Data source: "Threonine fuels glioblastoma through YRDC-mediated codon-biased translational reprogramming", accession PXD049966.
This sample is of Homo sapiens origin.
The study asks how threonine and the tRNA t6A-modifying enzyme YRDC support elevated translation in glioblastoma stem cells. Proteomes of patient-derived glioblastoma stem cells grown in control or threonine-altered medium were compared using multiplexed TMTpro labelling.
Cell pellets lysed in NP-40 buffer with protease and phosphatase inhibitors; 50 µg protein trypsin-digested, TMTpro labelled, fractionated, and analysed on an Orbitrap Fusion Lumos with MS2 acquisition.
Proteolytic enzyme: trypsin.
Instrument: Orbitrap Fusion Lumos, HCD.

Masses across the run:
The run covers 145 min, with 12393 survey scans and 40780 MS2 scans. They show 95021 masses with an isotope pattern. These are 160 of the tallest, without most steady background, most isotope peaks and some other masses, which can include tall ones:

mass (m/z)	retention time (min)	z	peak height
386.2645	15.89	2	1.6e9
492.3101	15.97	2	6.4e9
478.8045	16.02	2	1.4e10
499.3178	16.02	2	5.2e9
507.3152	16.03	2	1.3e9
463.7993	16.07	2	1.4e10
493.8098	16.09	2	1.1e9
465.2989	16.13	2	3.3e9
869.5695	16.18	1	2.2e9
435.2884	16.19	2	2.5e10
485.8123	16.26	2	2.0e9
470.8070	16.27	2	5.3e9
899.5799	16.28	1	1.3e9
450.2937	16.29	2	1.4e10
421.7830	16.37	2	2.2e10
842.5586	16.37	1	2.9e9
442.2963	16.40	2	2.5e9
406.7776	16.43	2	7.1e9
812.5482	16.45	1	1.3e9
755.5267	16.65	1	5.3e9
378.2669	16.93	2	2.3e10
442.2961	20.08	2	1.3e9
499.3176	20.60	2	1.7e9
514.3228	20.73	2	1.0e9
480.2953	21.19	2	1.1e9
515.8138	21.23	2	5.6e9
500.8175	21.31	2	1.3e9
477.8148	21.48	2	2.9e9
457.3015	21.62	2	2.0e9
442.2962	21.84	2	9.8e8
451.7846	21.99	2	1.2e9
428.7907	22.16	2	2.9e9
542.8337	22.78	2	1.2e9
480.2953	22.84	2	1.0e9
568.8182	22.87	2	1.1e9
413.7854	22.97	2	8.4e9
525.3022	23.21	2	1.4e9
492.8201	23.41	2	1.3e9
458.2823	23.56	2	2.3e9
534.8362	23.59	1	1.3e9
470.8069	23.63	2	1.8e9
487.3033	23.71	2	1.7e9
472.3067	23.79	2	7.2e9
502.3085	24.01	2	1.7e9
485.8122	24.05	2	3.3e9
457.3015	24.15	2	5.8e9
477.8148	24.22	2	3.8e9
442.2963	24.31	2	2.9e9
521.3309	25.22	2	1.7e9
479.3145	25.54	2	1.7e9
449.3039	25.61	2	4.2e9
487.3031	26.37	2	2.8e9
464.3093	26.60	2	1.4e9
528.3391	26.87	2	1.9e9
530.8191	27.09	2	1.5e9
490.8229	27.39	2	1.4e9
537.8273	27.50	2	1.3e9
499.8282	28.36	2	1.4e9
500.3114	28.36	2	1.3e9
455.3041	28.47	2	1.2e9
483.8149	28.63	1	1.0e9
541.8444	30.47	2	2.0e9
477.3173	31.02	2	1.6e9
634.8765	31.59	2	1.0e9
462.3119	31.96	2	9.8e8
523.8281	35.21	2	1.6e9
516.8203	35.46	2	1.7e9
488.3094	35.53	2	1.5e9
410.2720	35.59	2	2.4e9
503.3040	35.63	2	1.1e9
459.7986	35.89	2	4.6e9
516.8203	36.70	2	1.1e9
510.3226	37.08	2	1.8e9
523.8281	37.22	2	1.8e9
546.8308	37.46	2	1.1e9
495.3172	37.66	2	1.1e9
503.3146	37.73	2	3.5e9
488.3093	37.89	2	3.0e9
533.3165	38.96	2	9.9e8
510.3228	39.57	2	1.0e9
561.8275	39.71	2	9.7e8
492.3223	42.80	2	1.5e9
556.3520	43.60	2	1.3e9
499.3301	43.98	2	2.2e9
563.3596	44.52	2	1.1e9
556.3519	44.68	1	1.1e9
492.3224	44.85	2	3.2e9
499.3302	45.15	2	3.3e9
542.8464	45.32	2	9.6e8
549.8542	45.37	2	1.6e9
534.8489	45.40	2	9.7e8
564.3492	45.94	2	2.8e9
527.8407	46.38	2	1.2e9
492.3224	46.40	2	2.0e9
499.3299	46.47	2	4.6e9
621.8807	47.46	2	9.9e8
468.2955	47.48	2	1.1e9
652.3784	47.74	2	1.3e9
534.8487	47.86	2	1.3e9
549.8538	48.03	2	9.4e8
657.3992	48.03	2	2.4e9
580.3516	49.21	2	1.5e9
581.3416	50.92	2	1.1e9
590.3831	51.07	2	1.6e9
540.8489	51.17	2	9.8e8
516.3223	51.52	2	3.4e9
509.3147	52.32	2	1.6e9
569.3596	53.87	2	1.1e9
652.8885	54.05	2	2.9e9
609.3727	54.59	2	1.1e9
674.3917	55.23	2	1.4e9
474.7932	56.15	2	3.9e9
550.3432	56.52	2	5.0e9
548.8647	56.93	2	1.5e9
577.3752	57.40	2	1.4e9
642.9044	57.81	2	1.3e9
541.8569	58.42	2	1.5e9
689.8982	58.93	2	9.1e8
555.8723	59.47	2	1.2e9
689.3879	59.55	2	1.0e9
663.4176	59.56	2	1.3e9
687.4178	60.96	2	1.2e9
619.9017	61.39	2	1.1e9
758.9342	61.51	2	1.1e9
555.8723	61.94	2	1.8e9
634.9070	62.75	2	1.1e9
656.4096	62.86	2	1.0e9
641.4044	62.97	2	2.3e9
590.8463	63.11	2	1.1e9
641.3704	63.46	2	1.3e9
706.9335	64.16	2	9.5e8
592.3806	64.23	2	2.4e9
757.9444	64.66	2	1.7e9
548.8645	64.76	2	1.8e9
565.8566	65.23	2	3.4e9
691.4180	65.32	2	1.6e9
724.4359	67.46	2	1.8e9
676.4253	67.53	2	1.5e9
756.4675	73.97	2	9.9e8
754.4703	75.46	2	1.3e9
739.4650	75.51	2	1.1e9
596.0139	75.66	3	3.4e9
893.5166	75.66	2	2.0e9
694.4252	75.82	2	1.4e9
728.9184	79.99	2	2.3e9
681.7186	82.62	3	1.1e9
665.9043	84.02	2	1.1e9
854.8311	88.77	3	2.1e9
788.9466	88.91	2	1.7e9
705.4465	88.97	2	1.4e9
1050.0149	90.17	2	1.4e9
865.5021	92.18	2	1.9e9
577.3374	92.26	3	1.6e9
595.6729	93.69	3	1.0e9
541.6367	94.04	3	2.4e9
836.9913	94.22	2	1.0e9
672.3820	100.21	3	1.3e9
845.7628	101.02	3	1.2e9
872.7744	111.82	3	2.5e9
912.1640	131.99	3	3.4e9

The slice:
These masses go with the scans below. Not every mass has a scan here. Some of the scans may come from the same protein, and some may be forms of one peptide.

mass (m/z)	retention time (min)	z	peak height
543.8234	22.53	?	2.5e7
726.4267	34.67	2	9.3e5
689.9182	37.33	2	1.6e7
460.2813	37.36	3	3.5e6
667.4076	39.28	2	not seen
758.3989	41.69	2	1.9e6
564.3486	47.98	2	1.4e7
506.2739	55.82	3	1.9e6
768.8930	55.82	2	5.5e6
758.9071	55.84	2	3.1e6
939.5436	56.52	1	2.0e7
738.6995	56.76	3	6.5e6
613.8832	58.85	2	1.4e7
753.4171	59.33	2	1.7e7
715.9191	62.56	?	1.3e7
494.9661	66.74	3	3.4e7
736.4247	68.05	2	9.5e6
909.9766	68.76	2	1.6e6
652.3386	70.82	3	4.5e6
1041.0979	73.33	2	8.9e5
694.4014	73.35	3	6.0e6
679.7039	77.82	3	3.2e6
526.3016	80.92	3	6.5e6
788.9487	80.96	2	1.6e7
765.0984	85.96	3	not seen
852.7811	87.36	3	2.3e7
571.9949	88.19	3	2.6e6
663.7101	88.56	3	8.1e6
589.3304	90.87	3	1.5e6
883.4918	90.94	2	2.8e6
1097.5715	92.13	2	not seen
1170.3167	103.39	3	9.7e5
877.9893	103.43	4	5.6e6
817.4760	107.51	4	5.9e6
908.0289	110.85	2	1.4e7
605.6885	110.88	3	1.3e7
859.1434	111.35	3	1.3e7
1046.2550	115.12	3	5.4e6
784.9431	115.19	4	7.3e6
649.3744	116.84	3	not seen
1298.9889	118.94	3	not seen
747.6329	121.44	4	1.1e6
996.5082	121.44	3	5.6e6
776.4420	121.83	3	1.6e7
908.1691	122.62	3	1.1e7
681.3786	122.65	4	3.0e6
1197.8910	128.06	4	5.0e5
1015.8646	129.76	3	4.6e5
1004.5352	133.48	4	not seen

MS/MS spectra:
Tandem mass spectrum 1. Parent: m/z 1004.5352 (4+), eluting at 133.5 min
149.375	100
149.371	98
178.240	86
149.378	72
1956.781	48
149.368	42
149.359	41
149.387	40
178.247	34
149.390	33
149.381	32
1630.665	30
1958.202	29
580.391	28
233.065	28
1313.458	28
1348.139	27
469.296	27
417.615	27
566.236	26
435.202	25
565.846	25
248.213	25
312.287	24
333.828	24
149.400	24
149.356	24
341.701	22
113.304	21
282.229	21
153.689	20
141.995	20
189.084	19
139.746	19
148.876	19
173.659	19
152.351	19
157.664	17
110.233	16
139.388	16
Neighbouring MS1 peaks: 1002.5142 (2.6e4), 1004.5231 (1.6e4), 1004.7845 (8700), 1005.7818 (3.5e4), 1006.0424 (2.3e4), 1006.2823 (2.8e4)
Ion assignments: nothing assigned
Assignment: unknown

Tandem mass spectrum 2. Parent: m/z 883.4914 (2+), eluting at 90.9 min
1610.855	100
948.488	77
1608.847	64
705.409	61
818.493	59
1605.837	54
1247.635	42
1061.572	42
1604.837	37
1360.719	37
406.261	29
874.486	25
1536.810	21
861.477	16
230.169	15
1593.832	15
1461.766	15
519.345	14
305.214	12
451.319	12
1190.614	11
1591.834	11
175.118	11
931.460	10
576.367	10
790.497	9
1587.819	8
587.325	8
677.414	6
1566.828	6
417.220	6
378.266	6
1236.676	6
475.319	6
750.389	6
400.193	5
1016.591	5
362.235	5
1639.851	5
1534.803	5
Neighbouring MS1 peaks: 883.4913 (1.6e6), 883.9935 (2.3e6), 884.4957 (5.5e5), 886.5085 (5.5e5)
Ion assignments: y1 = 175.118, y4 = 417.220, y6 = 587.325, y7 = 750.389, y9 = 948.488, y10 = 1061.572, y11 = 1190.614, y12 = 1247.635, y13 = 1360.719, b1 = 406.261, b2 = 519.345, b3 = 576.367, b4 = 705.409, b5 = 818.493, b7 = 1016.591, b9 = 1236.676, y4-NH3 = 400.193, y9-NH3 = 931.460, a1 = 378.266, a4 = 677.414, a5 = 790.497, prec-H2O++ = 874.486, cleaved tag = 305.214
Assignment: (tmtpro)-TLGEIPTYGLAGNR (very strong)
Protein: U4/U6.U5 tri-snRNP-associated protein 1 (SART1, O43290)

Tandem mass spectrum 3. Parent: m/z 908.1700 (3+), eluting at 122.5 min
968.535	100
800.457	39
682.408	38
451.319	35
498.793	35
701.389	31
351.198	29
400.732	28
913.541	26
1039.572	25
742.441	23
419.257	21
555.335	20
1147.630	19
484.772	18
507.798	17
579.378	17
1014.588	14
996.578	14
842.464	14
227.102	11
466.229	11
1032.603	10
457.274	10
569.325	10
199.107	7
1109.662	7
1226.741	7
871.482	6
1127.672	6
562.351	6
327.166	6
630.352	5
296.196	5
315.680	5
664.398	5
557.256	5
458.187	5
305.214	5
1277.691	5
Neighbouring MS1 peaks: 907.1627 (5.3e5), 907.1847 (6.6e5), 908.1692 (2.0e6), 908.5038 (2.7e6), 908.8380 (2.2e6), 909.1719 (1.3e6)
Ion assignments: y1 = 451.319, y2 = 579.378, y3 = 742.441, y4 = 871.482, y5 = 968.535, y5++ = 484.772, y6 = 1039.572, b1 = 419.257, b3 = 630.352, b4 = 701.389, b5 = 800.457, b6 = 913.541, b7 = 1014.588, b8 = 1127.672, b9 = 1226.741, y2-NH3 = 562.351, b7-H2O = 996.578, b8-H2O = 1109.662, int. PE-CO = 199.107, int. PE = 227.102, int. DDNL = 458.187, cleaved tag = 305.214
Assignment: (tmtpro)-NPNAVLTLVDDNLAPEYQK(tmtpro) (very strong)
Protein: Ras GTPase-activating-like protein IQGAP2 (IQGAP2, Q13576)

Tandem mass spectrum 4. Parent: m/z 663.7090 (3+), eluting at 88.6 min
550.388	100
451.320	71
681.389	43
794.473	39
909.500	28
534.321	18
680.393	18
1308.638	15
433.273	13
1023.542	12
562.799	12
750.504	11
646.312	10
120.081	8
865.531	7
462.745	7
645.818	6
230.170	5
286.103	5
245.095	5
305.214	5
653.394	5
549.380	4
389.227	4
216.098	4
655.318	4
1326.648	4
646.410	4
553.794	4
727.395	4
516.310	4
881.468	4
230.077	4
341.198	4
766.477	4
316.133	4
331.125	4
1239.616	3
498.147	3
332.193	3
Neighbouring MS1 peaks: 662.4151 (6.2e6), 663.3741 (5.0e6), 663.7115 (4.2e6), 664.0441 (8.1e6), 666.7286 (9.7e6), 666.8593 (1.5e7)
Ion assignments: y1 = 451.320, y2 = 550.388, y4 = 750.504, y5 = 865.531, b1 = 433.273, b2 = 534.321, b3 = 681.389, b4 = 794.473, b5 = 909.500, b6 = 1023.542, b8 = 1239.616, b9 = 1326.648, b2-H2O = 516.310, b9-H2O = 1308.638, a3 = 653.394, a4 = 766.477, int. NT = 216.098, int. DN = 230.077, int. DNT = 331.125, imm F = 120.081, cleaved tag = 305.214
Assignment: (tmtpro)-QTFIDNTDSIVK(tmtpro) (very strong)
Protein: Ras GTPase-activating-like protein IQGAP2 (IQGAP2, Q13576)

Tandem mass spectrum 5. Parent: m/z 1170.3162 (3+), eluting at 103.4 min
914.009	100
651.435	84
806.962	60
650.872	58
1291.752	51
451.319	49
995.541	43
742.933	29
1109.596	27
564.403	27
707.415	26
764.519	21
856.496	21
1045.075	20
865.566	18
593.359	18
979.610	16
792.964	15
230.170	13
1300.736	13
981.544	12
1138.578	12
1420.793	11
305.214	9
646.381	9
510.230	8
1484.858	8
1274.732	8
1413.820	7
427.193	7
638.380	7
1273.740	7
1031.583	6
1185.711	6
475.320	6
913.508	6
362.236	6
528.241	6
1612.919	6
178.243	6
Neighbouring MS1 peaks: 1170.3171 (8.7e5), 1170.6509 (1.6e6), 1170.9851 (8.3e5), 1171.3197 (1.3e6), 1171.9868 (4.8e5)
Ion assignments: y1 = 451.319, y2 = 564.403, y3 = 651.435, y4 = 764.519, y5 = 865.566, y6 = 979.610, y9 = 1291.752, y9++ = 646.381, y10 = 1420.793, b1 = 362.236, b2 = 475.320, b3 = 638.380, b5 = 1185.711, b5++ = 593.359, b6 = 1300.736, b6++ = 650.872, b7 = 1413.820, b7++ = 707.415, b8 = 1484.858, b8++ = 742.933, b9 = 1612.919, b9++ = 806.962, b10++ = 856.496, b11++ = 914.009, b12++ = 995.541, b13++ = 1045.075, b14++ = 1109.596, y9-H2O = 1273.740, y9-NH3 = 1274.732, int. PSQN = 427.193, int. PSQNT = 528.241, cleaved tag = 305.214
Assignment: (tmtpro)-GIYK(tmtpro)DDIAQVDYVEPSQNTISLK(tmtpro) (very strong)
Protein: Transcription elongation factor SPT5 (SUPT5H, O00267)

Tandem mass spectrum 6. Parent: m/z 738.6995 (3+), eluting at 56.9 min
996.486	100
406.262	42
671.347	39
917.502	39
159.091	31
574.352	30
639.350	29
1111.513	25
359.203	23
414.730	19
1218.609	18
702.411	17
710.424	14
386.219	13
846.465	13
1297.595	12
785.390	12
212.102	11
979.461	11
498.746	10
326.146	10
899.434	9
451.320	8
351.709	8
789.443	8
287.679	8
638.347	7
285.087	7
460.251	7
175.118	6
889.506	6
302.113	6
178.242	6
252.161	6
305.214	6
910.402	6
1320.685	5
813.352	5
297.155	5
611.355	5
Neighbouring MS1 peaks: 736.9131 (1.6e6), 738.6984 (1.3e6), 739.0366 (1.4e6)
Ion assignments: y1 = 175.118, y3 = 359.203, y4 = 460.251, y6 = 671.347, y7 = 785.390, y8 = 899.434, y9 = 996.486, y9++ = 498.746, y10 = 1111.513, y11 = 1297.595, b1 = 406.262, b3 = 574.352, b4 = 702.411, b5 = 789.443, b6 = 846.465, b7 = 917.502, b9 = 1218.609, y9-NH3 = 979.461, a7 = 889.506, int. PN = 212.102, int. PAQ = 297.155, int. WD = 302.113, int. PNN = 326.146, imm W = 159.091, cleaved tag = 305.214
Assignment: (tmtpro)-TPAQSGAWDPNNPNTPSR (very strong)
Protein: Transcription elongation factor SPT5 (SUPT5H, O00267)

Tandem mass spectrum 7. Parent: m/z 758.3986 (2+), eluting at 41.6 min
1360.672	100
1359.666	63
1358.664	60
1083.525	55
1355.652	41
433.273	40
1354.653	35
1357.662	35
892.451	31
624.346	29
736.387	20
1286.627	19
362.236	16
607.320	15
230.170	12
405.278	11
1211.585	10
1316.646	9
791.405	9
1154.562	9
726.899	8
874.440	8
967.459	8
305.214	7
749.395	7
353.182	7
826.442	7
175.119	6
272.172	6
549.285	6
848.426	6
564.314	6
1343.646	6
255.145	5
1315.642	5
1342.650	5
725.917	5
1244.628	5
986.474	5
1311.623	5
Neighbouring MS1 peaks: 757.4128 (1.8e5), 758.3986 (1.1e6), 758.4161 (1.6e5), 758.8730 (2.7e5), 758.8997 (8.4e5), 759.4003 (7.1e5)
Ion assignments: y1 = 175.119, y2 = 272.172, y6 = 624.346, y8 = 826.442, y9 = 986.474, y10 = 1083.525, y11 = 1154.562, b1 = 362.236, b2 = 433.273, b5 = 791.405, b6 = 892.451, b10 = 1244.628, y2-NH3 = 255.145, y6-NH3 = 607.320, b6-H2O = 874.440, a2 = 405.278, prec-H2O++ = 749.395, int. PPSA = 353.182, cleaved tag = 305.214
Assignment: (tmtpro)-GAPC(cam)TTPPSAPR (very strong)
Protein: Ephrin type-B receptor 4 (EPHB4, P54760)

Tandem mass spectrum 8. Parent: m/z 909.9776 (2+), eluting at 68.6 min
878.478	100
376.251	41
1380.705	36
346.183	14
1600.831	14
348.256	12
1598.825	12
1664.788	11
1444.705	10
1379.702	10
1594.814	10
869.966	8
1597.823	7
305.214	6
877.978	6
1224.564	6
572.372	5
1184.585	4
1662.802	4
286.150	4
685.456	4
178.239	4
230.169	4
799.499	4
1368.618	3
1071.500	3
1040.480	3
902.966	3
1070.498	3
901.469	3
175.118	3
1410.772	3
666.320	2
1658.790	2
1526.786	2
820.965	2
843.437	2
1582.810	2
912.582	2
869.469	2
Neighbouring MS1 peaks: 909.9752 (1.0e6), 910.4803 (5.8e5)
Ion assignments: y1 = 175.118, y3 = 346.183, b1 = 376.251, b3 = 572.372, b4 = 685.456, b5 = 799.499, b6 = 912.582, y10-CH4SO = 1070.498, y13-CH4SO = 1379.702, a1 = 348.256, prec-CH4SO++ = 877.978, prec-NH3++ = 901.469, cleaved tag = 305.214, y10-CH4SO iso1 = 1071.500
Assignment: (tmtpro)-APVLNLNQGM(ox)DNGR (very strong)
Protein: Starch-binding domain-containing protein 1 (STBD1, O95210)

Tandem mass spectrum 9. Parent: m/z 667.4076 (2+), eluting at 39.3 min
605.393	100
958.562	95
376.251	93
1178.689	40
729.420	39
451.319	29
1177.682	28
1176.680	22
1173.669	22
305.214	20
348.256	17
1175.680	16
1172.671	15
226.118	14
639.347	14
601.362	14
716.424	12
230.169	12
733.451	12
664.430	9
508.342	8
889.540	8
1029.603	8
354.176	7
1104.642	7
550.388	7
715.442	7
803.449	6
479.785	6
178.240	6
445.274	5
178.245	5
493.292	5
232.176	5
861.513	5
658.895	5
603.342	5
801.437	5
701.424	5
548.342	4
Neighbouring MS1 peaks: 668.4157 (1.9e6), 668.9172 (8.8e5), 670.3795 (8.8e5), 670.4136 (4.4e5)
Ion assignments: y1 = 451.319, y2 = 508.342, y3 = 605.393, y4 = 733.451, y5 = 861.513, y6 = 958.562, y6++ = 479.785, b1 = 376.251, b3 = 601.362, b4 = 729.420, y4-H2O = 715.442, y4-NH3 = 716.424, a1 = 348.256, a4 = 701.424, prec-NH3++ = 658.895, int. PQ = 226.118, int. PQQ = 354.176, cleaved tag = 305.214
Assignment: (tmtpro)-APQQPGK(tmtpro) (very strong)
Protein: Msx2-interacting protein (SPEN, Q96T58)

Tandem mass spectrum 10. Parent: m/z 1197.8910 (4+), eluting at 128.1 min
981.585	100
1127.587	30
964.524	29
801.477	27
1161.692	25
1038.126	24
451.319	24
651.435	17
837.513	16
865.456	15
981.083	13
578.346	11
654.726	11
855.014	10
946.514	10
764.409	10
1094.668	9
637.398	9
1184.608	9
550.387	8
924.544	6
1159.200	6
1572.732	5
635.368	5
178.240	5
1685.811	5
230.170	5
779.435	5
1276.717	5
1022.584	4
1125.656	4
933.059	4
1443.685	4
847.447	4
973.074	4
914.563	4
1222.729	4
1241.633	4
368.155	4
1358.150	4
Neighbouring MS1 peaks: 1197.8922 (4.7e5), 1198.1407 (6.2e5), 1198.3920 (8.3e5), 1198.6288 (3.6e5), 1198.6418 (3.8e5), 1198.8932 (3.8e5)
Ion assignments: y1 = 451.319, y2 = 550.387, y3 = 651.435, y4 = 837.513, y7 = 1161.692, y8 = 1276.717, y9++ = 855.014, y11++ = 933.059, y12++ = 981.585, y12+++ = 654.726, y13++ = 1038.126, y14++ = 1094.668, y16++ = 1222.729, b3 = 578.346, b4 = 635.368, b5 = 764.409, b6 = 865.456, b7 = 964.524, b8 = 1127.587, b9 = 1184.608, b10 = 1241.633, b12 = 1443.685, b13 = 1572.732, b14 = 1685.811, y11-NH3++ = 924.544, y12-NH3++ = 973.074, b6-H2O = 847.447, b7-H2O = 946.514, int. PGVK(tmtpro)D = 801.477
Assignment: (tmtpro)-SSVGETVYGGSDELSDDITQQQLLPGVK(tmtpro)DPNLWTVK(tmtpro) (very strong)
Protein: Transcription elongation factor SPT5 (SUPT5H, O00267)

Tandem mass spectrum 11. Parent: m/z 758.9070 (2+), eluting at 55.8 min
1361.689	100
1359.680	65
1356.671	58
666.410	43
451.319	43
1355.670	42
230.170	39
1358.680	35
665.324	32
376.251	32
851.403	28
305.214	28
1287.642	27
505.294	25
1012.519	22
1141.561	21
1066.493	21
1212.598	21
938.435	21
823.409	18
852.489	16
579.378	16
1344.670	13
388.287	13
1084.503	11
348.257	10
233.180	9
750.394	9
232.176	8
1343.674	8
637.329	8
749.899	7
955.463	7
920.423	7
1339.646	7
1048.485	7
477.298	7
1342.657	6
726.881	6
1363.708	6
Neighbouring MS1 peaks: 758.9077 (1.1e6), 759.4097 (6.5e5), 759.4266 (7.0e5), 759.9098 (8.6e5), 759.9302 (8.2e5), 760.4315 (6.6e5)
Ion assignments: y1 = 451.319, y2 = 579.378, y3 = 666.410, y4 = 852.489, y5 = 1012.519, y6 = 1141.561, b1 = 376.251, b2 = 505.294, b3 = 665.324, b4 = 851.403, b5 = 938.435, b6 = 1066.493, b5-H2O = 920.423, b6-H2O = 1048.485, a1 = 348.257, a2 = 477.298, a3 = 637.329, a4 = 823.409, prec-H2O++ = 749.899, prec-NH3++ = 750.394, cleaved tag = 305.214
Assignment: (tmtpro)-AEC(cam)WSQK(tmtpro) (very strong)
Protein: 5'-3' exoribonuclease 1 (XRN1, Q8IZH2)

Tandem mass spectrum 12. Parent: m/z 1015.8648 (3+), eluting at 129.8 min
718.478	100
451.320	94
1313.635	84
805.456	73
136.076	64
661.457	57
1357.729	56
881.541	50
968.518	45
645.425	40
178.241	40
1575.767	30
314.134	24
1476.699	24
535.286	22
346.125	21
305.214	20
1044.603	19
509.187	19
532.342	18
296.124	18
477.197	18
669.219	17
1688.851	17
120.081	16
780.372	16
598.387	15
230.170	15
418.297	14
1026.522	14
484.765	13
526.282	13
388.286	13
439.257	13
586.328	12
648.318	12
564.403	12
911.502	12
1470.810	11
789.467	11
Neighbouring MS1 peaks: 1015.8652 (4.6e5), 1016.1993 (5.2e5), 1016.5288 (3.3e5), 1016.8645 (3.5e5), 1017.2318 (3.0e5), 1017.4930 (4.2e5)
Ion assignments: y1 = 451.320, y2 = 564.403, y3 = 661.457, y4 = 718.478, y5 = 881.541, y6 = 1044.603, y9 = 1357.729, y10 = 1470.810, b1 = 418.297, b2 = 532.342, b3 = 645.425, b4 = 805.456, b5 = 968.518, b8 = 1313.635, b9 = 1476.699, b10 = 1575.767, b11 = 1688.851, int. PSE-H2O = 296.124, int. PSE = 314.134, int. TED = 346.125, int. PSEY = 477.197, int. YTED = 509.187, imm Y = 136.076, cleaved tag = 305.214
Assignment: (tmtpro)-LNIC(cam)YTEDYVLPSEYYGPLK(tmtpro) (very strong)
Protein: Ras GTPase-activating protein 2 (RASA2, Q15283)

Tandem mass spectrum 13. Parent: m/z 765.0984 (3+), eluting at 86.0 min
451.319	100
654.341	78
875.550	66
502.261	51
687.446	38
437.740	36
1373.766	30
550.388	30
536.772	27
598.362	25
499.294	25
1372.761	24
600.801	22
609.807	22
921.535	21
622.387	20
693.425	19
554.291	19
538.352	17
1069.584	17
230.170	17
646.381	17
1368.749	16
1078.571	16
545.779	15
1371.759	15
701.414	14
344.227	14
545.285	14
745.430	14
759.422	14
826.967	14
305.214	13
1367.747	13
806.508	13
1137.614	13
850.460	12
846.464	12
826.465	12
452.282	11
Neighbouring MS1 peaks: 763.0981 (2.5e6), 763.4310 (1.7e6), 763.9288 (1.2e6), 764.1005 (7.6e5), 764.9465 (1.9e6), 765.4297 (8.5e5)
Ion assignments: y1 = 451.319, y2 = 550.388, y3 = 687.446, y3++ = 344.227, b1 = 452.282, b3 = 622.387, b4 = 693.425, b5 = 806.508, b6 = 921.535, b8 = 1137.614, prec-NH3+++ = 759.422, cleaved tag = 305.214
Assignment: (tmtpro)-FAVALDSEQNNIHVK(tmtpro) (very strong)
Protein: Transcription elongation factor SPT5 (SUPT5H, O00267)

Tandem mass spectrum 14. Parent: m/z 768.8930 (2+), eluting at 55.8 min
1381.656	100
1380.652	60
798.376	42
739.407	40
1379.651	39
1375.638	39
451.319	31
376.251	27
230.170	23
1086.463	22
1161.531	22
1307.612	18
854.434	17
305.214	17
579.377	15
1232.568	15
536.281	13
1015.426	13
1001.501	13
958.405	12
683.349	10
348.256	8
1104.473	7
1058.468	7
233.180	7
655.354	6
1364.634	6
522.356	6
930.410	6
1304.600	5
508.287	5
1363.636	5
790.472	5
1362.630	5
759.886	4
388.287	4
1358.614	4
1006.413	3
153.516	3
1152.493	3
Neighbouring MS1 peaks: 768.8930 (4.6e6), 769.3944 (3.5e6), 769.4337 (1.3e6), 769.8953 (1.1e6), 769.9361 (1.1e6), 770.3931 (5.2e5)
Ion assignments: y1 = 451.319, y2 = 522.356, y3 = 579.377, y4 = 739.407, y5 = 854.434, y6 = 1001.501, y7 = 1161.531, b1 = 376.251, b2 = 536.281, b3 = 683.349, b4 = 798.376, b5 = 958.405, b6 = 1015.426, b7 = 1086.463, a1 = 348.256, a2 = 508.287, a3 = 655.354, a5 = 930.410, a7 = 1058.468, prec-H2O++ = 759.886, cleaved tag = 305.214
Assignment: (tmtpro)-AC(cam)FDC(cam)GAK(tmtpro) (very strong)
Protein: ADP-ribosylation factor GTPase-activating protein 2 (ARFGAP2, Q8N6H7)

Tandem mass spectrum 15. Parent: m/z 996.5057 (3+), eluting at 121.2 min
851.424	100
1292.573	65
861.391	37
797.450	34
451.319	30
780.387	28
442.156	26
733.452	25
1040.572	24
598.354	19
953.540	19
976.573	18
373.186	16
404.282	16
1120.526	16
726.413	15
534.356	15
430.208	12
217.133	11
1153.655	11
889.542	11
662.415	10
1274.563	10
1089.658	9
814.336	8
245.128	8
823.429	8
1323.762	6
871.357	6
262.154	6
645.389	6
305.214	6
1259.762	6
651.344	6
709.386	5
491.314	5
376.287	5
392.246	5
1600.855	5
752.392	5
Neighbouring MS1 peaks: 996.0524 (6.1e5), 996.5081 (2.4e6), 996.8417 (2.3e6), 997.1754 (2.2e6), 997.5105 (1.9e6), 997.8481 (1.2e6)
Ion assignments: y1 = 451.319, y2 = 598.354, y3 = 726.413, y4 = 797.450, y6 = 953.540, y7 = 1040.572, y8 = 1153.655, y10 = 1323.762, b1 = 404.282, b2 = 491.314, b3 = 651.344, b4 = 780.387, b5 = 851.424, b8 = 1120.526, b10 = 1292.573, y2-CH4SO = 534.356, y3-CH4SO = 662.415, y3-NH3 = 709.386, y4-CH4SO = 733.452, y6-CH4SO = 889.542, y7-CH4SO = 976.573, y8-CH4SO = 1089.658, y10-CH4SO = 1259.762, b10-H2O = 1274.563, a1 = 376.287, a4 = 752.392, a5 = 823.429, int. PF-CO = 217.133, int. PF = 245.128, int. PFQ = 373.186, int. PFQG = 430.208, int. PGDGD = 442.156, cleaved tag = 305.214
Assignment: (tmtpro)-VSC(cam)EAPGDGDPFQGLLSGVAQM(ox)K(tmtpro) (very strong)
Protein: EKC/KEOPS complex subunit GON7 (GON7, Q9BXV9)

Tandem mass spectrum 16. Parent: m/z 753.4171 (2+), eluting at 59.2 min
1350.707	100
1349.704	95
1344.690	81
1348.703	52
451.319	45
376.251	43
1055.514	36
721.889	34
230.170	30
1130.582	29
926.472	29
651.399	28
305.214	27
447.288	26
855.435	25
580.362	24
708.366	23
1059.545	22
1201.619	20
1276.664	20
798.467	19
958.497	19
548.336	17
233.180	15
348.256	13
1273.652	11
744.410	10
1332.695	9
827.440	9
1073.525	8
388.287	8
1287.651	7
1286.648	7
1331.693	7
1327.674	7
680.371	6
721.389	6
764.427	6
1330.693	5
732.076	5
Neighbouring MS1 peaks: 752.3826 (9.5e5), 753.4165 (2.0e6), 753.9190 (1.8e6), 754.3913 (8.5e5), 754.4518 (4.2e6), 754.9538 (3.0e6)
Ion assignments: y1 = 451.319, y2 = 580.362, y3 = 651.399, y4 = 798.467, y5 = 958.497, y6 = 1059.545, y7 = 1130.582, b1 = 376.251, b2 = 447.288, b3 = 548.336, b4 = 708.366, b5 = 855.435, b6 = 926.472, b7 = 1055.514, a1 = 348.256, a4 = 680.371, a5 = 827.440, prec-H2O++ = 744.410, cleaved tag = 305.214
Assignment: (tmtpro)-AATC(cam)FAEK(tmtpro) (very strong)
Protein: Starch-binding domain-containing protein 1 (STBD1, O95210)

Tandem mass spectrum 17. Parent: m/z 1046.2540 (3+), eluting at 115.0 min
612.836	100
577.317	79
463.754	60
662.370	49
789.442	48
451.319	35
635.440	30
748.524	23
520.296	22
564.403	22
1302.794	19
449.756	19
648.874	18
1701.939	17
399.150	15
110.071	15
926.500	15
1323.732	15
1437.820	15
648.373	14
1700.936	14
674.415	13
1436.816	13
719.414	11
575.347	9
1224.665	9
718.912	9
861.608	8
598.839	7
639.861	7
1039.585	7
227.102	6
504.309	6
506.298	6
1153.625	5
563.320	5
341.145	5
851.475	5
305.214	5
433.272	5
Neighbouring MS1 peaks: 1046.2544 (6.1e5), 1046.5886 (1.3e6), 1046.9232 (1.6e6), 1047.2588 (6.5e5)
Ion assignments: y1 = 451.319, y2 = 564.403, y3 = 635.440, y4 = 748.524, y5 = 861.608, y9 = 1302.794, y13 = 1700.936, b1 = 433.272, b2 = 504.309, b3 = 575.347, b4 = 674.415, b5 = 789.442, b6 = 926.500, b6++ = 463.754, b7 = 1039.585, b7++ = 520.296, b8 = 1153.625, b8++ = 577.317, b9 = 1224.665, b9++ = 612.836, b10 = 1323.732, b10++ = 662.370, b11 = 1436.816, b11++ = 718.912, int. PE = 227.102, int. PEN = 341.145, int. PEGD = 399.150, imm H = 110.071, cleaved tag = 305.214, b11++ iso1 = 719.414, b11 iso1 = 1437.820, y13 iso1 = 1701.939
Assignment: (tmtpro)-QAAVDHINAVIPEGDPENTLLALK(tmtpro) (very strong)
Protein: Ras GTPase-activating-like protein IQGAP2 (IQGAP2, Q13576)

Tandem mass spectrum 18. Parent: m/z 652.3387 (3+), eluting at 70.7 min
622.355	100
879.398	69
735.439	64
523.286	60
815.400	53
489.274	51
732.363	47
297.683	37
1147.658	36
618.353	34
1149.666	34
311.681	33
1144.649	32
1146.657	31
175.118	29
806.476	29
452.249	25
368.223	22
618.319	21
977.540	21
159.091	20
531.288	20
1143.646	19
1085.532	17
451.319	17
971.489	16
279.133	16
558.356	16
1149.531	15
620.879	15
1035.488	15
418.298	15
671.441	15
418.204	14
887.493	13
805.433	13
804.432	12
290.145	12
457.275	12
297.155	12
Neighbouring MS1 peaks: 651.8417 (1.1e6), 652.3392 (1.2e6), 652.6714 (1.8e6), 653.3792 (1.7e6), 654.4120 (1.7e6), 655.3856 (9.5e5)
Ion assignments: y1 = 175.118, y2 = 290.145, y3 = 418.204, y4 = 531.288, y5 = 618.319, y6 = 732.363, y7 = 879.398, y9 = 1035.488, y10 = 1149.531, b1 = 452.249, b2 = 523.286, b3 = 622.355, b4 = 735.439, b5 = 806.476, b7 = 977.540, y7-CH4SO = 815.400, y9-CH4SO = 971.489, y10-CH4SO = 1085.532, b3-CH4SO = 558.356, b4-CH4SO = 671.441
Assignment: (tmtpro)-M(ox)AVLANGVM(ox)NSLQDR (very strong)
Protein: ADP-ribosylation factor GTPase-activating protein 2 (ARFGAP2, Q8N6H7)

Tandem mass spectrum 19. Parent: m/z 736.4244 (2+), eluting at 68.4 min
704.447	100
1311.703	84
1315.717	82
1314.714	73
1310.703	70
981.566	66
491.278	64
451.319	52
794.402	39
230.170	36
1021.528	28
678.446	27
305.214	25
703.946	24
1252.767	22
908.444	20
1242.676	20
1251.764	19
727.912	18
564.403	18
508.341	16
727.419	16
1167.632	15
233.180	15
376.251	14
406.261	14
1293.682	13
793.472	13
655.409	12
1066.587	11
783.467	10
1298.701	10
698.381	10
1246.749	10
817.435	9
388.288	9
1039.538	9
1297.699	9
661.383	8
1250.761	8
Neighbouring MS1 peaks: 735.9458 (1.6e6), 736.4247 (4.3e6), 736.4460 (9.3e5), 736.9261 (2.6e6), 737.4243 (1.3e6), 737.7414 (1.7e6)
Ion assignments: y1 = 451.319, y2 = 564.403, y3 = 678.446, y4 = 793.472, y6 = 1066.587, b1 = 406.261, b4 = 794.402, b5 = 908.444, b6 = 1021.528, prec-H2O++ = 727.419, prec-NH3++ = 727.912, cleaved tag = 305.214
Assignment: (tmtpro)-TC(cam)LDNLK(tmtpro) (very strong)
Protein: Ras GTPase-activating-like protein IQGAP2 (IQGAP2, Q13576)

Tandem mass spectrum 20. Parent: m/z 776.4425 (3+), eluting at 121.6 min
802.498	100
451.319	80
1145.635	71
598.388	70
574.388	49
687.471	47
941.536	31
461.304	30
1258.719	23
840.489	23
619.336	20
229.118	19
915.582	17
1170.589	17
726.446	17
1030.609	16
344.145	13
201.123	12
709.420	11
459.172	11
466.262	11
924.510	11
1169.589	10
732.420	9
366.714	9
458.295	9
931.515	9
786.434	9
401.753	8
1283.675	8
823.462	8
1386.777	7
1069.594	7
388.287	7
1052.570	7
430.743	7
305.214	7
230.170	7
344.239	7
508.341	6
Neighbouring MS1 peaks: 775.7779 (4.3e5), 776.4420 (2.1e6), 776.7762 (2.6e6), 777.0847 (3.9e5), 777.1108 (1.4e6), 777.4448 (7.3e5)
Ion assignments: y1 = 451.319, y2 = 598.388, y3 = 726.446, y4 = 840.489, y5 = 941.536, y6 = 1069.594, b2 = 461.304, b3 = 574.388, b4 = 687.471, b5 = 802.498, b6 = 915.582, b7 = 1030.609, b8 = 1145.635, b9 = 1258.719, b10 = 1386.777, y3-NH3 = 709.420, y4-NH3 = 823.462, y5-NH3 = 924.510, y6-NH3 = 1052.570, int. LD-CO = 201.123, int. LD = 229.118, int. DID = 344.145, int. DIDD = 459.172, cleaved tag = 305.214
Assignment: (tmtpro)-GVLLDIDDLQTNQFK(tmtpro) (very strong)
Protein: Ras GTPase-activating-like protein IQGAP2 (IQGAP2, Q13576)

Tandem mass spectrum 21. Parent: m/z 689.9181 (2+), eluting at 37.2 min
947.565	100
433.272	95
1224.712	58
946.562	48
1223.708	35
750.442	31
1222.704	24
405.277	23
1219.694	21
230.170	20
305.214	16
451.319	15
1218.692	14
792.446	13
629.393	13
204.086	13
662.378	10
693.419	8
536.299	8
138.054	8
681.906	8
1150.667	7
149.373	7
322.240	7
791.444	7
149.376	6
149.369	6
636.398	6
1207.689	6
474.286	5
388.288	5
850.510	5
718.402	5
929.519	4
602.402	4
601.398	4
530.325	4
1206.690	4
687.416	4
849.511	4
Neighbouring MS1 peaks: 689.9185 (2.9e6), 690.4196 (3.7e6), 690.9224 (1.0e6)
Ion assignments: y1 = 451.319, y3 = 636.398, y4 = 693.419, y5 = 750.442, y6 = 849.511, y7 = 946.562, b1 = 433.272, b2 = 530.325, b3 = 629.393, a1 = 405.277, a3 = 601.398, cleaved tag = 305.214
Assignment: (tmtpro)-QPVGGGQK(tmtpro) (very strong)
Protein: Nucleolar and coiled-body phosphoprotein 1 (NOLC1, Q14978)

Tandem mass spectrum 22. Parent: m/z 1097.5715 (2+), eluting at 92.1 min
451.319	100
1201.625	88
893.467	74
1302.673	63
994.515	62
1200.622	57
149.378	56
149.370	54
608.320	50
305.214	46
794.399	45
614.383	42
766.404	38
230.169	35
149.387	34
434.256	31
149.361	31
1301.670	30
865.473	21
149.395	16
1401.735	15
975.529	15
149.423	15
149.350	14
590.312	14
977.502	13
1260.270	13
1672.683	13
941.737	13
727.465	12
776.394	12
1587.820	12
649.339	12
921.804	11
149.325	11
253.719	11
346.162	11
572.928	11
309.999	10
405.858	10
Ion assignments: y1 = 451.319, y2 = 614.383, y3 = 727.465, y7 = 1200.622, y8 = 1301.670, b1 = 434.256, b3 = 608.320, b4 = 794.399, b5 = 893.467, b6 = 994.515, b3-H2O = 590.312, b4-H2O = 776.394, a4 = 766.404, a5 = 865.473, cleaved tag = 305.214
Assignment: (tmtpro)-ESSWVTPESC(cam)LYK(tmtpro) (very strong)
Protein: Ras GTPase-activating-like protein IQGAP2 (IQGAP2, Q13576)

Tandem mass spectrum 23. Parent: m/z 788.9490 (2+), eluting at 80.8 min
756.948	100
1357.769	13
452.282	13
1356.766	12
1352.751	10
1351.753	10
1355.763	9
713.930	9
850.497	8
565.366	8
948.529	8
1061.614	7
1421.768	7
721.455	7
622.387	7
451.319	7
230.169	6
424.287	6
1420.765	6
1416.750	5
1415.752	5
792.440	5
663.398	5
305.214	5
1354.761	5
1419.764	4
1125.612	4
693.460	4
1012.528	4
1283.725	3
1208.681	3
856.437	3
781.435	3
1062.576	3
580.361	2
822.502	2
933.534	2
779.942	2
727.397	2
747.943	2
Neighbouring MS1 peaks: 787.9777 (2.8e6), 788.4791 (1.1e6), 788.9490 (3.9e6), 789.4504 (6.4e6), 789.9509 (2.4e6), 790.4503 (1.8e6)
Ion assignments: y1 = 451.319, y2 = 580.361, y3 = 727.397, y4 = 856.437, y6 = 1012.528, y7 = 1125.612, b1 = 452.282, b2 = 565.366, b3 = 622.387, b4 = 721.455, b5 = 850.497, y3-CH4SO = 663.398, y4-CH4SO = 792.440, y6-CH4SO = 948.529, y7-CH4SO = 1061.614, b6-CH4SO = 933.534, b7-CH4SO = 1062.576, a1 = 424.287, a4 = 693.460, a5 = 822.502, prec-CH4SO++ = 756.948, prec-H2O++ = 779.942, cleaved tag = 305.214
Assignment: (tmtpro)-FLGVEM(ox)EK(tmtpro) (very strong)
Protein: Ras GTPase-activating-like protein IQGAP2 (IQGAP2, Q13576)

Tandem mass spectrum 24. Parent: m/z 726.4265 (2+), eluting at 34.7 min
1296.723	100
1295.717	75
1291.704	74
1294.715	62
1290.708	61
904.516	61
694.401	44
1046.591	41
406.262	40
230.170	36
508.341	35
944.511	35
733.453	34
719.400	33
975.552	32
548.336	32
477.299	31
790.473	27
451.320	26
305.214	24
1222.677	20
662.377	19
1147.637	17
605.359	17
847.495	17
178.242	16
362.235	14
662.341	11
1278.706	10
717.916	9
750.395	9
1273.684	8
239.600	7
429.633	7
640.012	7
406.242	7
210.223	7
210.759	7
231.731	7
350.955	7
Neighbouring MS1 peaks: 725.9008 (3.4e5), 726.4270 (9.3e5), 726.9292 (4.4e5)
Ion assignments: y1 = 451.320, y2 = 508.341, y4 = 733.453, y5 = 790.473, y6 = 847.495, y7 = 904.516, y8 = 975.552, y9 = 1046.591, b1 = 406.262, b2 = 477.299, b3 = 548.336, b4 = 605.359, b5 = 662.377, b6 = 719.400, b8 = 944.511, prec-NH3++ = 717.916, cleaved tag = 305.214
Assignment: (tmtpro)-TAAGGGPQGK(tmtpro) (very strong)
Protein: Msx2-interacting protein (SPEN, Q96T58)

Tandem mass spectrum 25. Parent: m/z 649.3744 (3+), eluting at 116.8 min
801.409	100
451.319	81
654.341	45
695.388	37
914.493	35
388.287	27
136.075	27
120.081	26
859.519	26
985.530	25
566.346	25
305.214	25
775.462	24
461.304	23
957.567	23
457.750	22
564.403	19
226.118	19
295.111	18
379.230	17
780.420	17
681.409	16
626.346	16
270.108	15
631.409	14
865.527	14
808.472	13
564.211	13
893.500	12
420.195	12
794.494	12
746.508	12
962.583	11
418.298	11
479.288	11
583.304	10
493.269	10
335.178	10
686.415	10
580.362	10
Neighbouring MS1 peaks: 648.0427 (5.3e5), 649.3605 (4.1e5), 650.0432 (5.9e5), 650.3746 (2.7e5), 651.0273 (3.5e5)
Ion assignments: y1 = 451.319, y2 = 566.346, y3 = 695.388, y4 = 808.472, b5 = 775.462, b4-H2O = 686.415, b7-H2O = 957.567, imm Y = 136.075, cleaved tag = 305.214
Assignment: (tmtpro)-QLASALSYLEDK(tmtpro) (strong)
Protein: Tyrosine-protein kinase JAK1 (JAK1, P23458)

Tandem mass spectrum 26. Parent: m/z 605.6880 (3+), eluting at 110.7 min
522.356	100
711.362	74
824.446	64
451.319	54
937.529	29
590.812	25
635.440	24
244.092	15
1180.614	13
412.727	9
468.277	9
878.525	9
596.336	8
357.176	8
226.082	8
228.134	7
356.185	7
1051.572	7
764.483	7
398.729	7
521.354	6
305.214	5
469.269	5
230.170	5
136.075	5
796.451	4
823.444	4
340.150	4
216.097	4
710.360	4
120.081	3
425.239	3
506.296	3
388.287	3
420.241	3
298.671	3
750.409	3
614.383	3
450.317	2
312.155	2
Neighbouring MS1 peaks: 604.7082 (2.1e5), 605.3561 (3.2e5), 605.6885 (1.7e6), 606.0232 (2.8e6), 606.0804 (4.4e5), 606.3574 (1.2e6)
Ion assignments: y1 = 451.319, y2 = 522.356, y3 = 635.440, y4 = 764.483, y5 = 878.525, b1 = 468.277, b2 = 596.336, b3 = 711.362, b4 = 824.446, b5 = 937.529, b6 = 1051.572, b7 = 1180.614, a4 = 796.451, int. QD-CO = 216.097, int. LN = 228.134, int. QD = 244.092, int. QDI = 357.176, imm Y = 136.075, cleaved tag = 305.214
Assignment: (tmtpro)-YQDILNEIAK(tmtpro) (very strong)
Protein: Ras GTPase-activating-like protein IQGAP2 (IQGAP2, Q13576)

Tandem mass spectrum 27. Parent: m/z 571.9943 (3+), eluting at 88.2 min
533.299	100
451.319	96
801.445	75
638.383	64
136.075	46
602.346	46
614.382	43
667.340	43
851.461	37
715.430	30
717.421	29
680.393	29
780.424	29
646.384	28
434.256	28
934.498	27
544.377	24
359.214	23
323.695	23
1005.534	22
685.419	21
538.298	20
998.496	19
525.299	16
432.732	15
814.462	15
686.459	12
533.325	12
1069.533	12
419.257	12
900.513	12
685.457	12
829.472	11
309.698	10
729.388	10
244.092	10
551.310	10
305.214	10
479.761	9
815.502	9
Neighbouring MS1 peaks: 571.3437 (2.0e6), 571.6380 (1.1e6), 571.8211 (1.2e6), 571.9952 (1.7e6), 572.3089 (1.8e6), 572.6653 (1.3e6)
Ion assignments: y1 = 451.319, y2 = 614.382, y3 = 685.419, y4 = 814.462, b2 = 525.299, b3 = 638.383, b4 = 801.445, b5 = 900.513, imm Y = 136.075, cleaved tag = 305.214
Assignment: (tmtpro)-GYIYVEAYK(tmtpro) (very strong)
Protein: Transcription elongation factor SPT5 (SUPT5H, O00267)

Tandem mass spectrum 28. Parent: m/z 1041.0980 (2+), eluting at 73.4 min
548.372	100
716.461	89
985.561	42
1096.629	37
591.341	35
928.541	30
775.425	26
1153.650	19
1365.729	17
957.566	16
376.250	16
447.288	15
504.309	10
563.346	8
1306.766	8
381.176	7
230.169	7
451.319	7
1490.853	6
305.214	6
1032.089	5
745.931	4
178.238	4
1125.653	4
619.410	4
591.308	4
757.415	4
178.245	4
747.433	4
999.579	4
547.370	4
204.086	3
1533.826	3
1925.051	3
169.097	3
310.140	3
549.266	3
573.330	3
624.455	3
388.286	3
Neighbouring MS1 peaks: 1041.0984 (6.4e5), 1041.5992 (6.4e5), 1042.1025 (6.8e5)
Ion assignments: y1 = 451.319, y2 = 548.372, y3 = 619.410, y4 = 716.461, y6 = 928.541, y7 = 999.579, y8 = 1096.629, y10 = 1306.766, y12 = 1490.853, y12++ = 745.931, b1 = 376.250, b2 = 447.288, b3 = 504.309, b4 = 591.341, b6 = 775.425, b8 = 985.561, b10 = 1153.650, b12 = 1365.729, b14 = 1533.826, b4-H2O = 573.330, b6-H2O = 757.415, a4 = 563.346, a6 = 747.433, a8 = 957.566, a10 = 1125.653, prec-H2O++ = 1032.089, int. PA = 169.097, int. PDP = 310.140, int. PAPD = 381.176, int. PAPDPA = 549.266, int. PLPAPD = 591.308, cleaved tag = 305.214
Assignment: (tmtpro)-AAGSPSPLPAPDPAPK(tmtpro) (very strong)
Protein: Tether containing UBX domain for GLUT4 (ASPSCR1, Q9BZE9)

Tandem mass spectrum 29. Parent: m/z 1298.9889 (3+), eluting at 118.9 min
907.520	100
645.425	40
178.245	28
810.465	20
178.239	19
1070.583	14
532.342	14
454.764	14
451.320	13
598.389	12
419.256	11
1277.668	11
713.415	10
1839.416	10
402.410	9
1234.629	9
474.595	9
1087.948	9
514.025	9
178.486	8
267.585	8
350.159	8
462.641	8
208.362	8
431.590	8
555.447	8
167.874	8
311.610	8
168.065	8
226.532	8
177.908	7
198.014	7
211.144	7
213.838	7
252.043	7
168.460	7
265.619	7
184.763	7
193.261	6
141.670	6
Ion assignments: y1 = 451.320, y2 = 598.389, y3 = 713.415, y4 = 810.465, y5 = 907.520, y6 = 1070.583, b1 = 419.256, b2 = 532.342, b3 = 645.425, int. LP = 211.144
Assignment: (tmtpro)-NLLPAC(cam)YQHLM(ox)TNEDSPIIEYYPPDFK(tmtpro) picked at isotope +2 (strong)
Protein: 5'-3' exoribonuclease 1 (XRN1, Q8IZH2)

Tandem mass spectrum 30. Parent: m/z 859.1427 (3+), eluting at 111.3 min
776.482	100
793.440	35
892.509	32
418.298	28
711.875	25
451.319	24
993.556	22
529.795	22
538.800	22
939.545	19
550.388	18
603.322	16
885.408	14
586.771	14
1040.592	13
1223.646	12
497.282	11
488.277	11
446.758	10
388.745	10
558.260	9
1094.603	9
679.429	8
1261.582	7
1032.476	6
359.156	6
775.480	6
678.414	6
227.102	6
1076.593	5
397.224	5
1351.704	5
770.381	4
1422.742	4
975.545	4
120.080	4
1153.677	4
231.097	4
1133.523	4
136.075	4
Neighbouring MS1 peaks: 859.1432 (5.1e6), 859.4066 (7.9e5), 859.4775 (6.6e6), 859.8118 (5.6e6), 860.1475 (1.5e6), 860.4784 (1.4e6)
Ion assignments: y1 = 451.319, y2 = 550.388, y3 = 679.429, y4 = 776.482, y4++ = 388.745, y5 = 939.545, y6 = 1040.592, y7 = 1153.677, b1 = 418.298, b3 = 678.414, b4 = 793.440, b5 = 892.509, b6 = 993.556, b7 = 1094.603, b8 = 1223.646, b9 = 1351.704, b10 = 1422.742, b6-H2O = 975.545, b7-H2O = 1076.593, int. PE = 227.102, int. TE = 231.097, int. TEQ = 359.156, imm Y = 136.075
Assignment: (tmtpro)-LPYDVTTEQALTYPEVK(tmtpro) (very strong)
Protein: Ras GTPase-activating-like protein IQGAP2 (IQGAP2, Q13576)

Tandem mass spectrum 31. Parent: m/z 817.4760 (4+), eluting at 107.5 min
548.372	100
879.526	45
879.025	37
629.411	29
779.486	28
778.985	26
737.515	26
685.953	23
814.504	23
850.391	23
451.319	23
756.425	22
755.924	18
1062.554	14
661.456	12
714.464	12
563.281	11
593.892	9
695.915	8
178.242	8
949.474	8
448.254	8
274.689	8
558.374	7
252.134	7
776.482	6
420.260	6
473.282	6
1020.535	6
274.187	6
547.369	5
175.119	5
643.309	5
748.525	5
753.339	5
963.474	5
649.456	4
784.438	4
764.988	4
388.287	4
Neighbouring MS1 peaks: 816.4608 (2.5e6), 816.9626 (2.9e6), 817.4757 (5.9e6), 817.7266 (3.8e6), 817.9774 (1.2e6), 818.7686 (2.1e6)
Ion assignments: y1 = 451.319, y2 = 548.372, y2++ = 274.689, y3 = 661.456, y4 = 776.482, y12++ = 755.924, b1 = 737.515, b5++ = 558.374, b6++ = 593.892, b7++ = 629.411, b8++ = 685.953, b9++ = 714.464, b10++ = 778.985, b11++ = 814.504, b12++ = 879.025, int. PPG = 252.134, int. PPGPV = 448.254, int. PPGPVD = 563.281, y12++ iso1 = 756.425, b10++ iso1 = 779.486, b12++ iso1 = 879.526
Assignment: (tmtpro)-K(tmtpro)PPLAAALGEAEPPGPVDATDLPK(tmtpro) (very strong)
Protein: Cyclin-K (CCNK, O75909)

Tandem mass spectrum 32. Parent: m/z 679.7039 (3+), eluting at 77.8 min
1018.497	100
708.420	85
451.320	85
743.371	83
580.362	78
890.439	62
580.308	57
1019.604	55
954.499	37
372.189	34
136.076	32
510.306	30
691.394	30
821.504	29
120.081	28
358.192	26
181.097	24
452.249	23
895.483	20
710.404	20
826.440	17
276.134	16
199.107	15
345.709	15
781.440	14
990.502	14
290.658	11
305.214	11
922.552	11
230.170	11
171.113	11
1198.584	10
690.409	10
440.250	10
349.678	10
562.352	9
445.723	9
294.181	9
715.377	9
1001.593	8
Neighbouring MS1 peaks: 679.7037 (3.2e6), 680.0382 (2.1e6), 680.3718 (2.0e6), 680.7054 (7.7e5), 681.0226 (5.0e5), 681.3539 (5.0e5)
Ion assignments: y1 = 451.320, y2 = 580.362, y3 = 708.420, y4 = 821.504, y5 = 922.552, y6 = 1019.604, y6++ = 510.306, b1 = 452.249, b2 = 580.308, b3 = 743.371, b4 = 890.439, b5 = 1018.497, y2-H2O = 562.352, y3-H2O = 690.409, y3-NH3 = 691.394, y3-H2O++ = 345.709, y6-H2O = 1001.593, b4-CH4SO = 826.440, b5-CH4SO = 954.499, b7-H2O = 1198.584, a3 = 715.377, a5 = 990.502, int. PT-CO = 171.113, int. PT-H2O = 181.097, int. PT = 199.107, int. FQ = 276.134, int. QPTI = 440.250, imm F = 120.081, imm Y = 136.076, cleaved tag = 305.214
Assignment: (tmtpro)-M(ox)QYFQPTIQEK(tmtpro) (very strong)
Protein: 5'-3' exoribonuclease 1 (XRN1, Q8IZH2)

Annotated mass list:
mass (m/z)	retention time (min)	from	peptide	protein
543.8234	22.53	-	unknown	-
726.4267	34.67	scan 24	(tmtpro)-TAAGGGPQGK(tmtpro)	SPEN
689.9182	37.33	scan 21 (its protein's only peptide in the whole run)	(tmtpro)-QPVGGGQK(tmtpro)	NOLC1 (rests on one peptide)
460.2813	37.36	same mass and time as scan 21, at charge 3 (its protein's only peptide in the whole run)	(tmtpro)-QPVGGGQK(tmtpro)	NOLC1 (rests on one peptide)
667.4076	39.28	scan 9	(tmtpro)-APQQPGK(tmtpro)	SPEN
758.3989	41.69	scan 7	(tmtpro)-GAPC(cam)TTPPSAPR	EPHB4
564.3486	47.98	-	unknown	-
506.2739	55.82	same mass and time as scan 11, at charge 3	(tmtpro)-AEC(cam)WSQK(tmtpro)	XRN1
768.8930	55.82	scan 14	(tmtpro)-AC(cam)FDC(cam)GAK(tmtpro)	ARFGAP2
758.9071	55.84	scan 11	(tmtpro)-AEC(cam)WSQK(tmtpro)	XRN1
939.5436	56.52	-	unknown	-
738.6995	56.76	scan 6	(tmtpro)-TPAQSGAWDPNNPNTPSR	SUPT5H
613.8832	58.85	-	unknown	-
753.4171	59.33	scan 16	(tmtpro)-AATC(cam)FAEK(tmtpro)	STBD1
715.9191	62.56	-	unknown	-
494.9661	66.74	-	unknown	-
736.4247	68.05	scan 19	(tmtpro)-TC(cam)LDNLK(tmtpro)	IQGAP2
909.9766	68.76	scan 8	(tmtpro)-APVLNLNQGM(ox)DNGR	STBD1
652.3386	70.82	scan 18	(tmtpro)-M(ox)AVLANGVM(ox)NSLQDR	ARFGAP2
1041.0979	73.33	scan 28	(tmtpro)-AAGSPSPLPAPDPAPK(tmtpro)	ASPSCR1
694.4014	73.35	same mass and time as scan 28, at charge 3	(tmtpro)-AAGSPSPLPAPDPAPK(tmtpro)	ASPSCR1
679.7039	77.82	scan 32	(tmtpro)-M(ox)QYFQPTIQEK(tmtpro)	XRN1
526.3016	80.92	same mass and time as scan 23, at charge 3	(tmtpro)-FLGVEM(ox)EK(tmtpro)	IQGAP2
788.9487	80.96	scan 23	(tmtpro)-FLGVEM(ox)EK(tmtpro)	IQGAP2
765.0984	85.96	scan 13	(tmtpro)-FAVALDSEQNNIHVK(tmtpro)	SUPT5H
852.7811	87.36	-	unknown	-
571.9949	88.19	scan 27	(tmtpro)-GYIYVEAYK(tmtpro)	SUPT5H
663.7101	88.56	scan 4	(tmtpro)-QTFIDNTDSIVK(tmtpro)	IQGAP2
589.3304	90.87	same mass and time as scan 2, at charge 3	(tmtpro)-TLGEIPTYGLAGNR	SART1
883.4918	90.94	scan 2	(tmtpro)-TLGEIPTYGLAGNR	SART1
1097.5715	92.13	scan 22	(tmtpro)-ESSWVTPESC(cam)LYK(tmtpro)	IQGAP2
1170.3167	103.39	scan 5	(tmtpro)-GIYK(tmtpro)DDIAQVDYVEPSQNTISLK(tmtpro)	SUPT5H
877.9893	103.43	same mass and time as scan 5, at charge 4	(tmtpro)-GIYK(tmtpro)DDIAQVDYVEPSQNTISLK(tmtpro)	SUPT5H
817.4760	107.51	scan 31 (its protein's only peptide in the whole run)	(tmtpro)-K(tmtpro)PPLAAALGEAEPPGPVDATDLPK(tmtpro)	CCNK (rests on one peptide)
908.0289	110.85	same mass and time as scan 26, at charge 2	(tmtpro)-YQDILNEIAK(tmtpro)	IQGAP2
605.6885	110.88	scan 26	(tmtpro)-YQDILNEIAK(tmtpro)	IQGAP2
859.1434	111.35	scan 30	(tmtpro)-LPYDVTTEQALTYPEVK(tmtpro)	IQGAP2
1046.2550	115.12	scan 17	(tmtpro)-QAAVDHINAVIPEGDPENTLLALK(tmtpro)	IQGAP2
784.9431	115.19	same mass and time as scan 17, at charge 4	(tmtpro)-QAAVDHINAVIPEGDPENTLLALK(tmtpro)	IQGAP2
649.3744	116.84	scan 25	(tmtpro)-QLASALSYLEDK(tmtpro)	JAK1
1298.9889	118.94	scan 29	(tmtpro)-NLLPAC(cam)YQHLM(ox)TNEDSPIIEYYPPDFK(tmtpro) picked at isotope +2	XRN1
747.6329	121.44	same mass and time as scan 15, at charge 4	(tmtpro)-VSC(cam)EAPGDGDPFQGLLSGVAQM(ox)K(tmtpro)	GON7
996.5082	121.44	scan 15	(tmtpro)-VSC(cam)EAPGDGDPFQGLLSGVAQM(ox)K(tmtpro)	GON7
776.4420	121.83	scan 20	(tmtpro)-GVLLDIDDLQTNQFK(tmtpro)	IQGAP2
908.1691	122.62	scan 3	(tmtpro)-NPNAVLTLVDDNLAPEYQK(tmtpro)	IQGAP2
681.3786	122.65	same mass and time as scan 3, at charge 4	(tmtpro)-NPNAVLTLVDDNLAPEYQK(tmtpro)	IQGAP2
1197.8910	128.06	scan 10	(tmtpro)-SSVGETVYGGSDELSDDITQQQLLPGVK(tmtpro)DPNLWTVK(tmtpro)	SUPT5H
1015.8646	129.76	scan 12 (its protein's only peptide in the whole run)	(tmtpro)-LNIC(cam)YTEDYVLPSEYYGPLK(tmtpro)	RASA2 (rests on one peptide)
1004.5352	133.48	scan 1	unknown	-

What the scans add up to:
- Scans 3, 4, 17, 19, 20, 22, 23, 26 and 30: 9 peptides of Ras GTPase-activating-like protein IQGAP2 (IQGAP2, Q13576). These scans cover residues 239-257, 304-327, 619-631, 715-726, 1025-1041, 1393-1402, 1448-1454, 1490-1504 and 1525-1532 of its 1575 residues.
- Scans 5, 6, 10, 13 and 27: 5 peptides of Transcription elongation factor SPT5 (SUPT5H, O00267). These scans cover residues 148-183, 223-231, 284-306, 583-597 and 814-831 of its 1087 residues.
- Scans 8 and 16: 2 peptides of Starch-binding domain-containing protein 1 (STBD1, O95210). These scans cover residues 165-172 and 223-236 of its 358 residues.
- Scans 9 and 24: 2 peptides of Msx2-interacting protein (SPEN, Q96T58). These scans cover residues 1989-1998 and 3225-3231 of its 3664 residues.
- Scans 11, 29 and 32: 3 peptides of 5'-3' exoribonuclease 1 (XRN1, Q8IZH2). These scans cover residues 524-550, 1246-1256 and 1302-1308 of its 1706 residues.
- Scans 14 and 18: 2 peptides of ADP-ribosylation factor GTPase-activating protein 2 (ARFGAP2, Q8N6H7). These scans cover residues 25-32 and 503-517 of its 521 residues.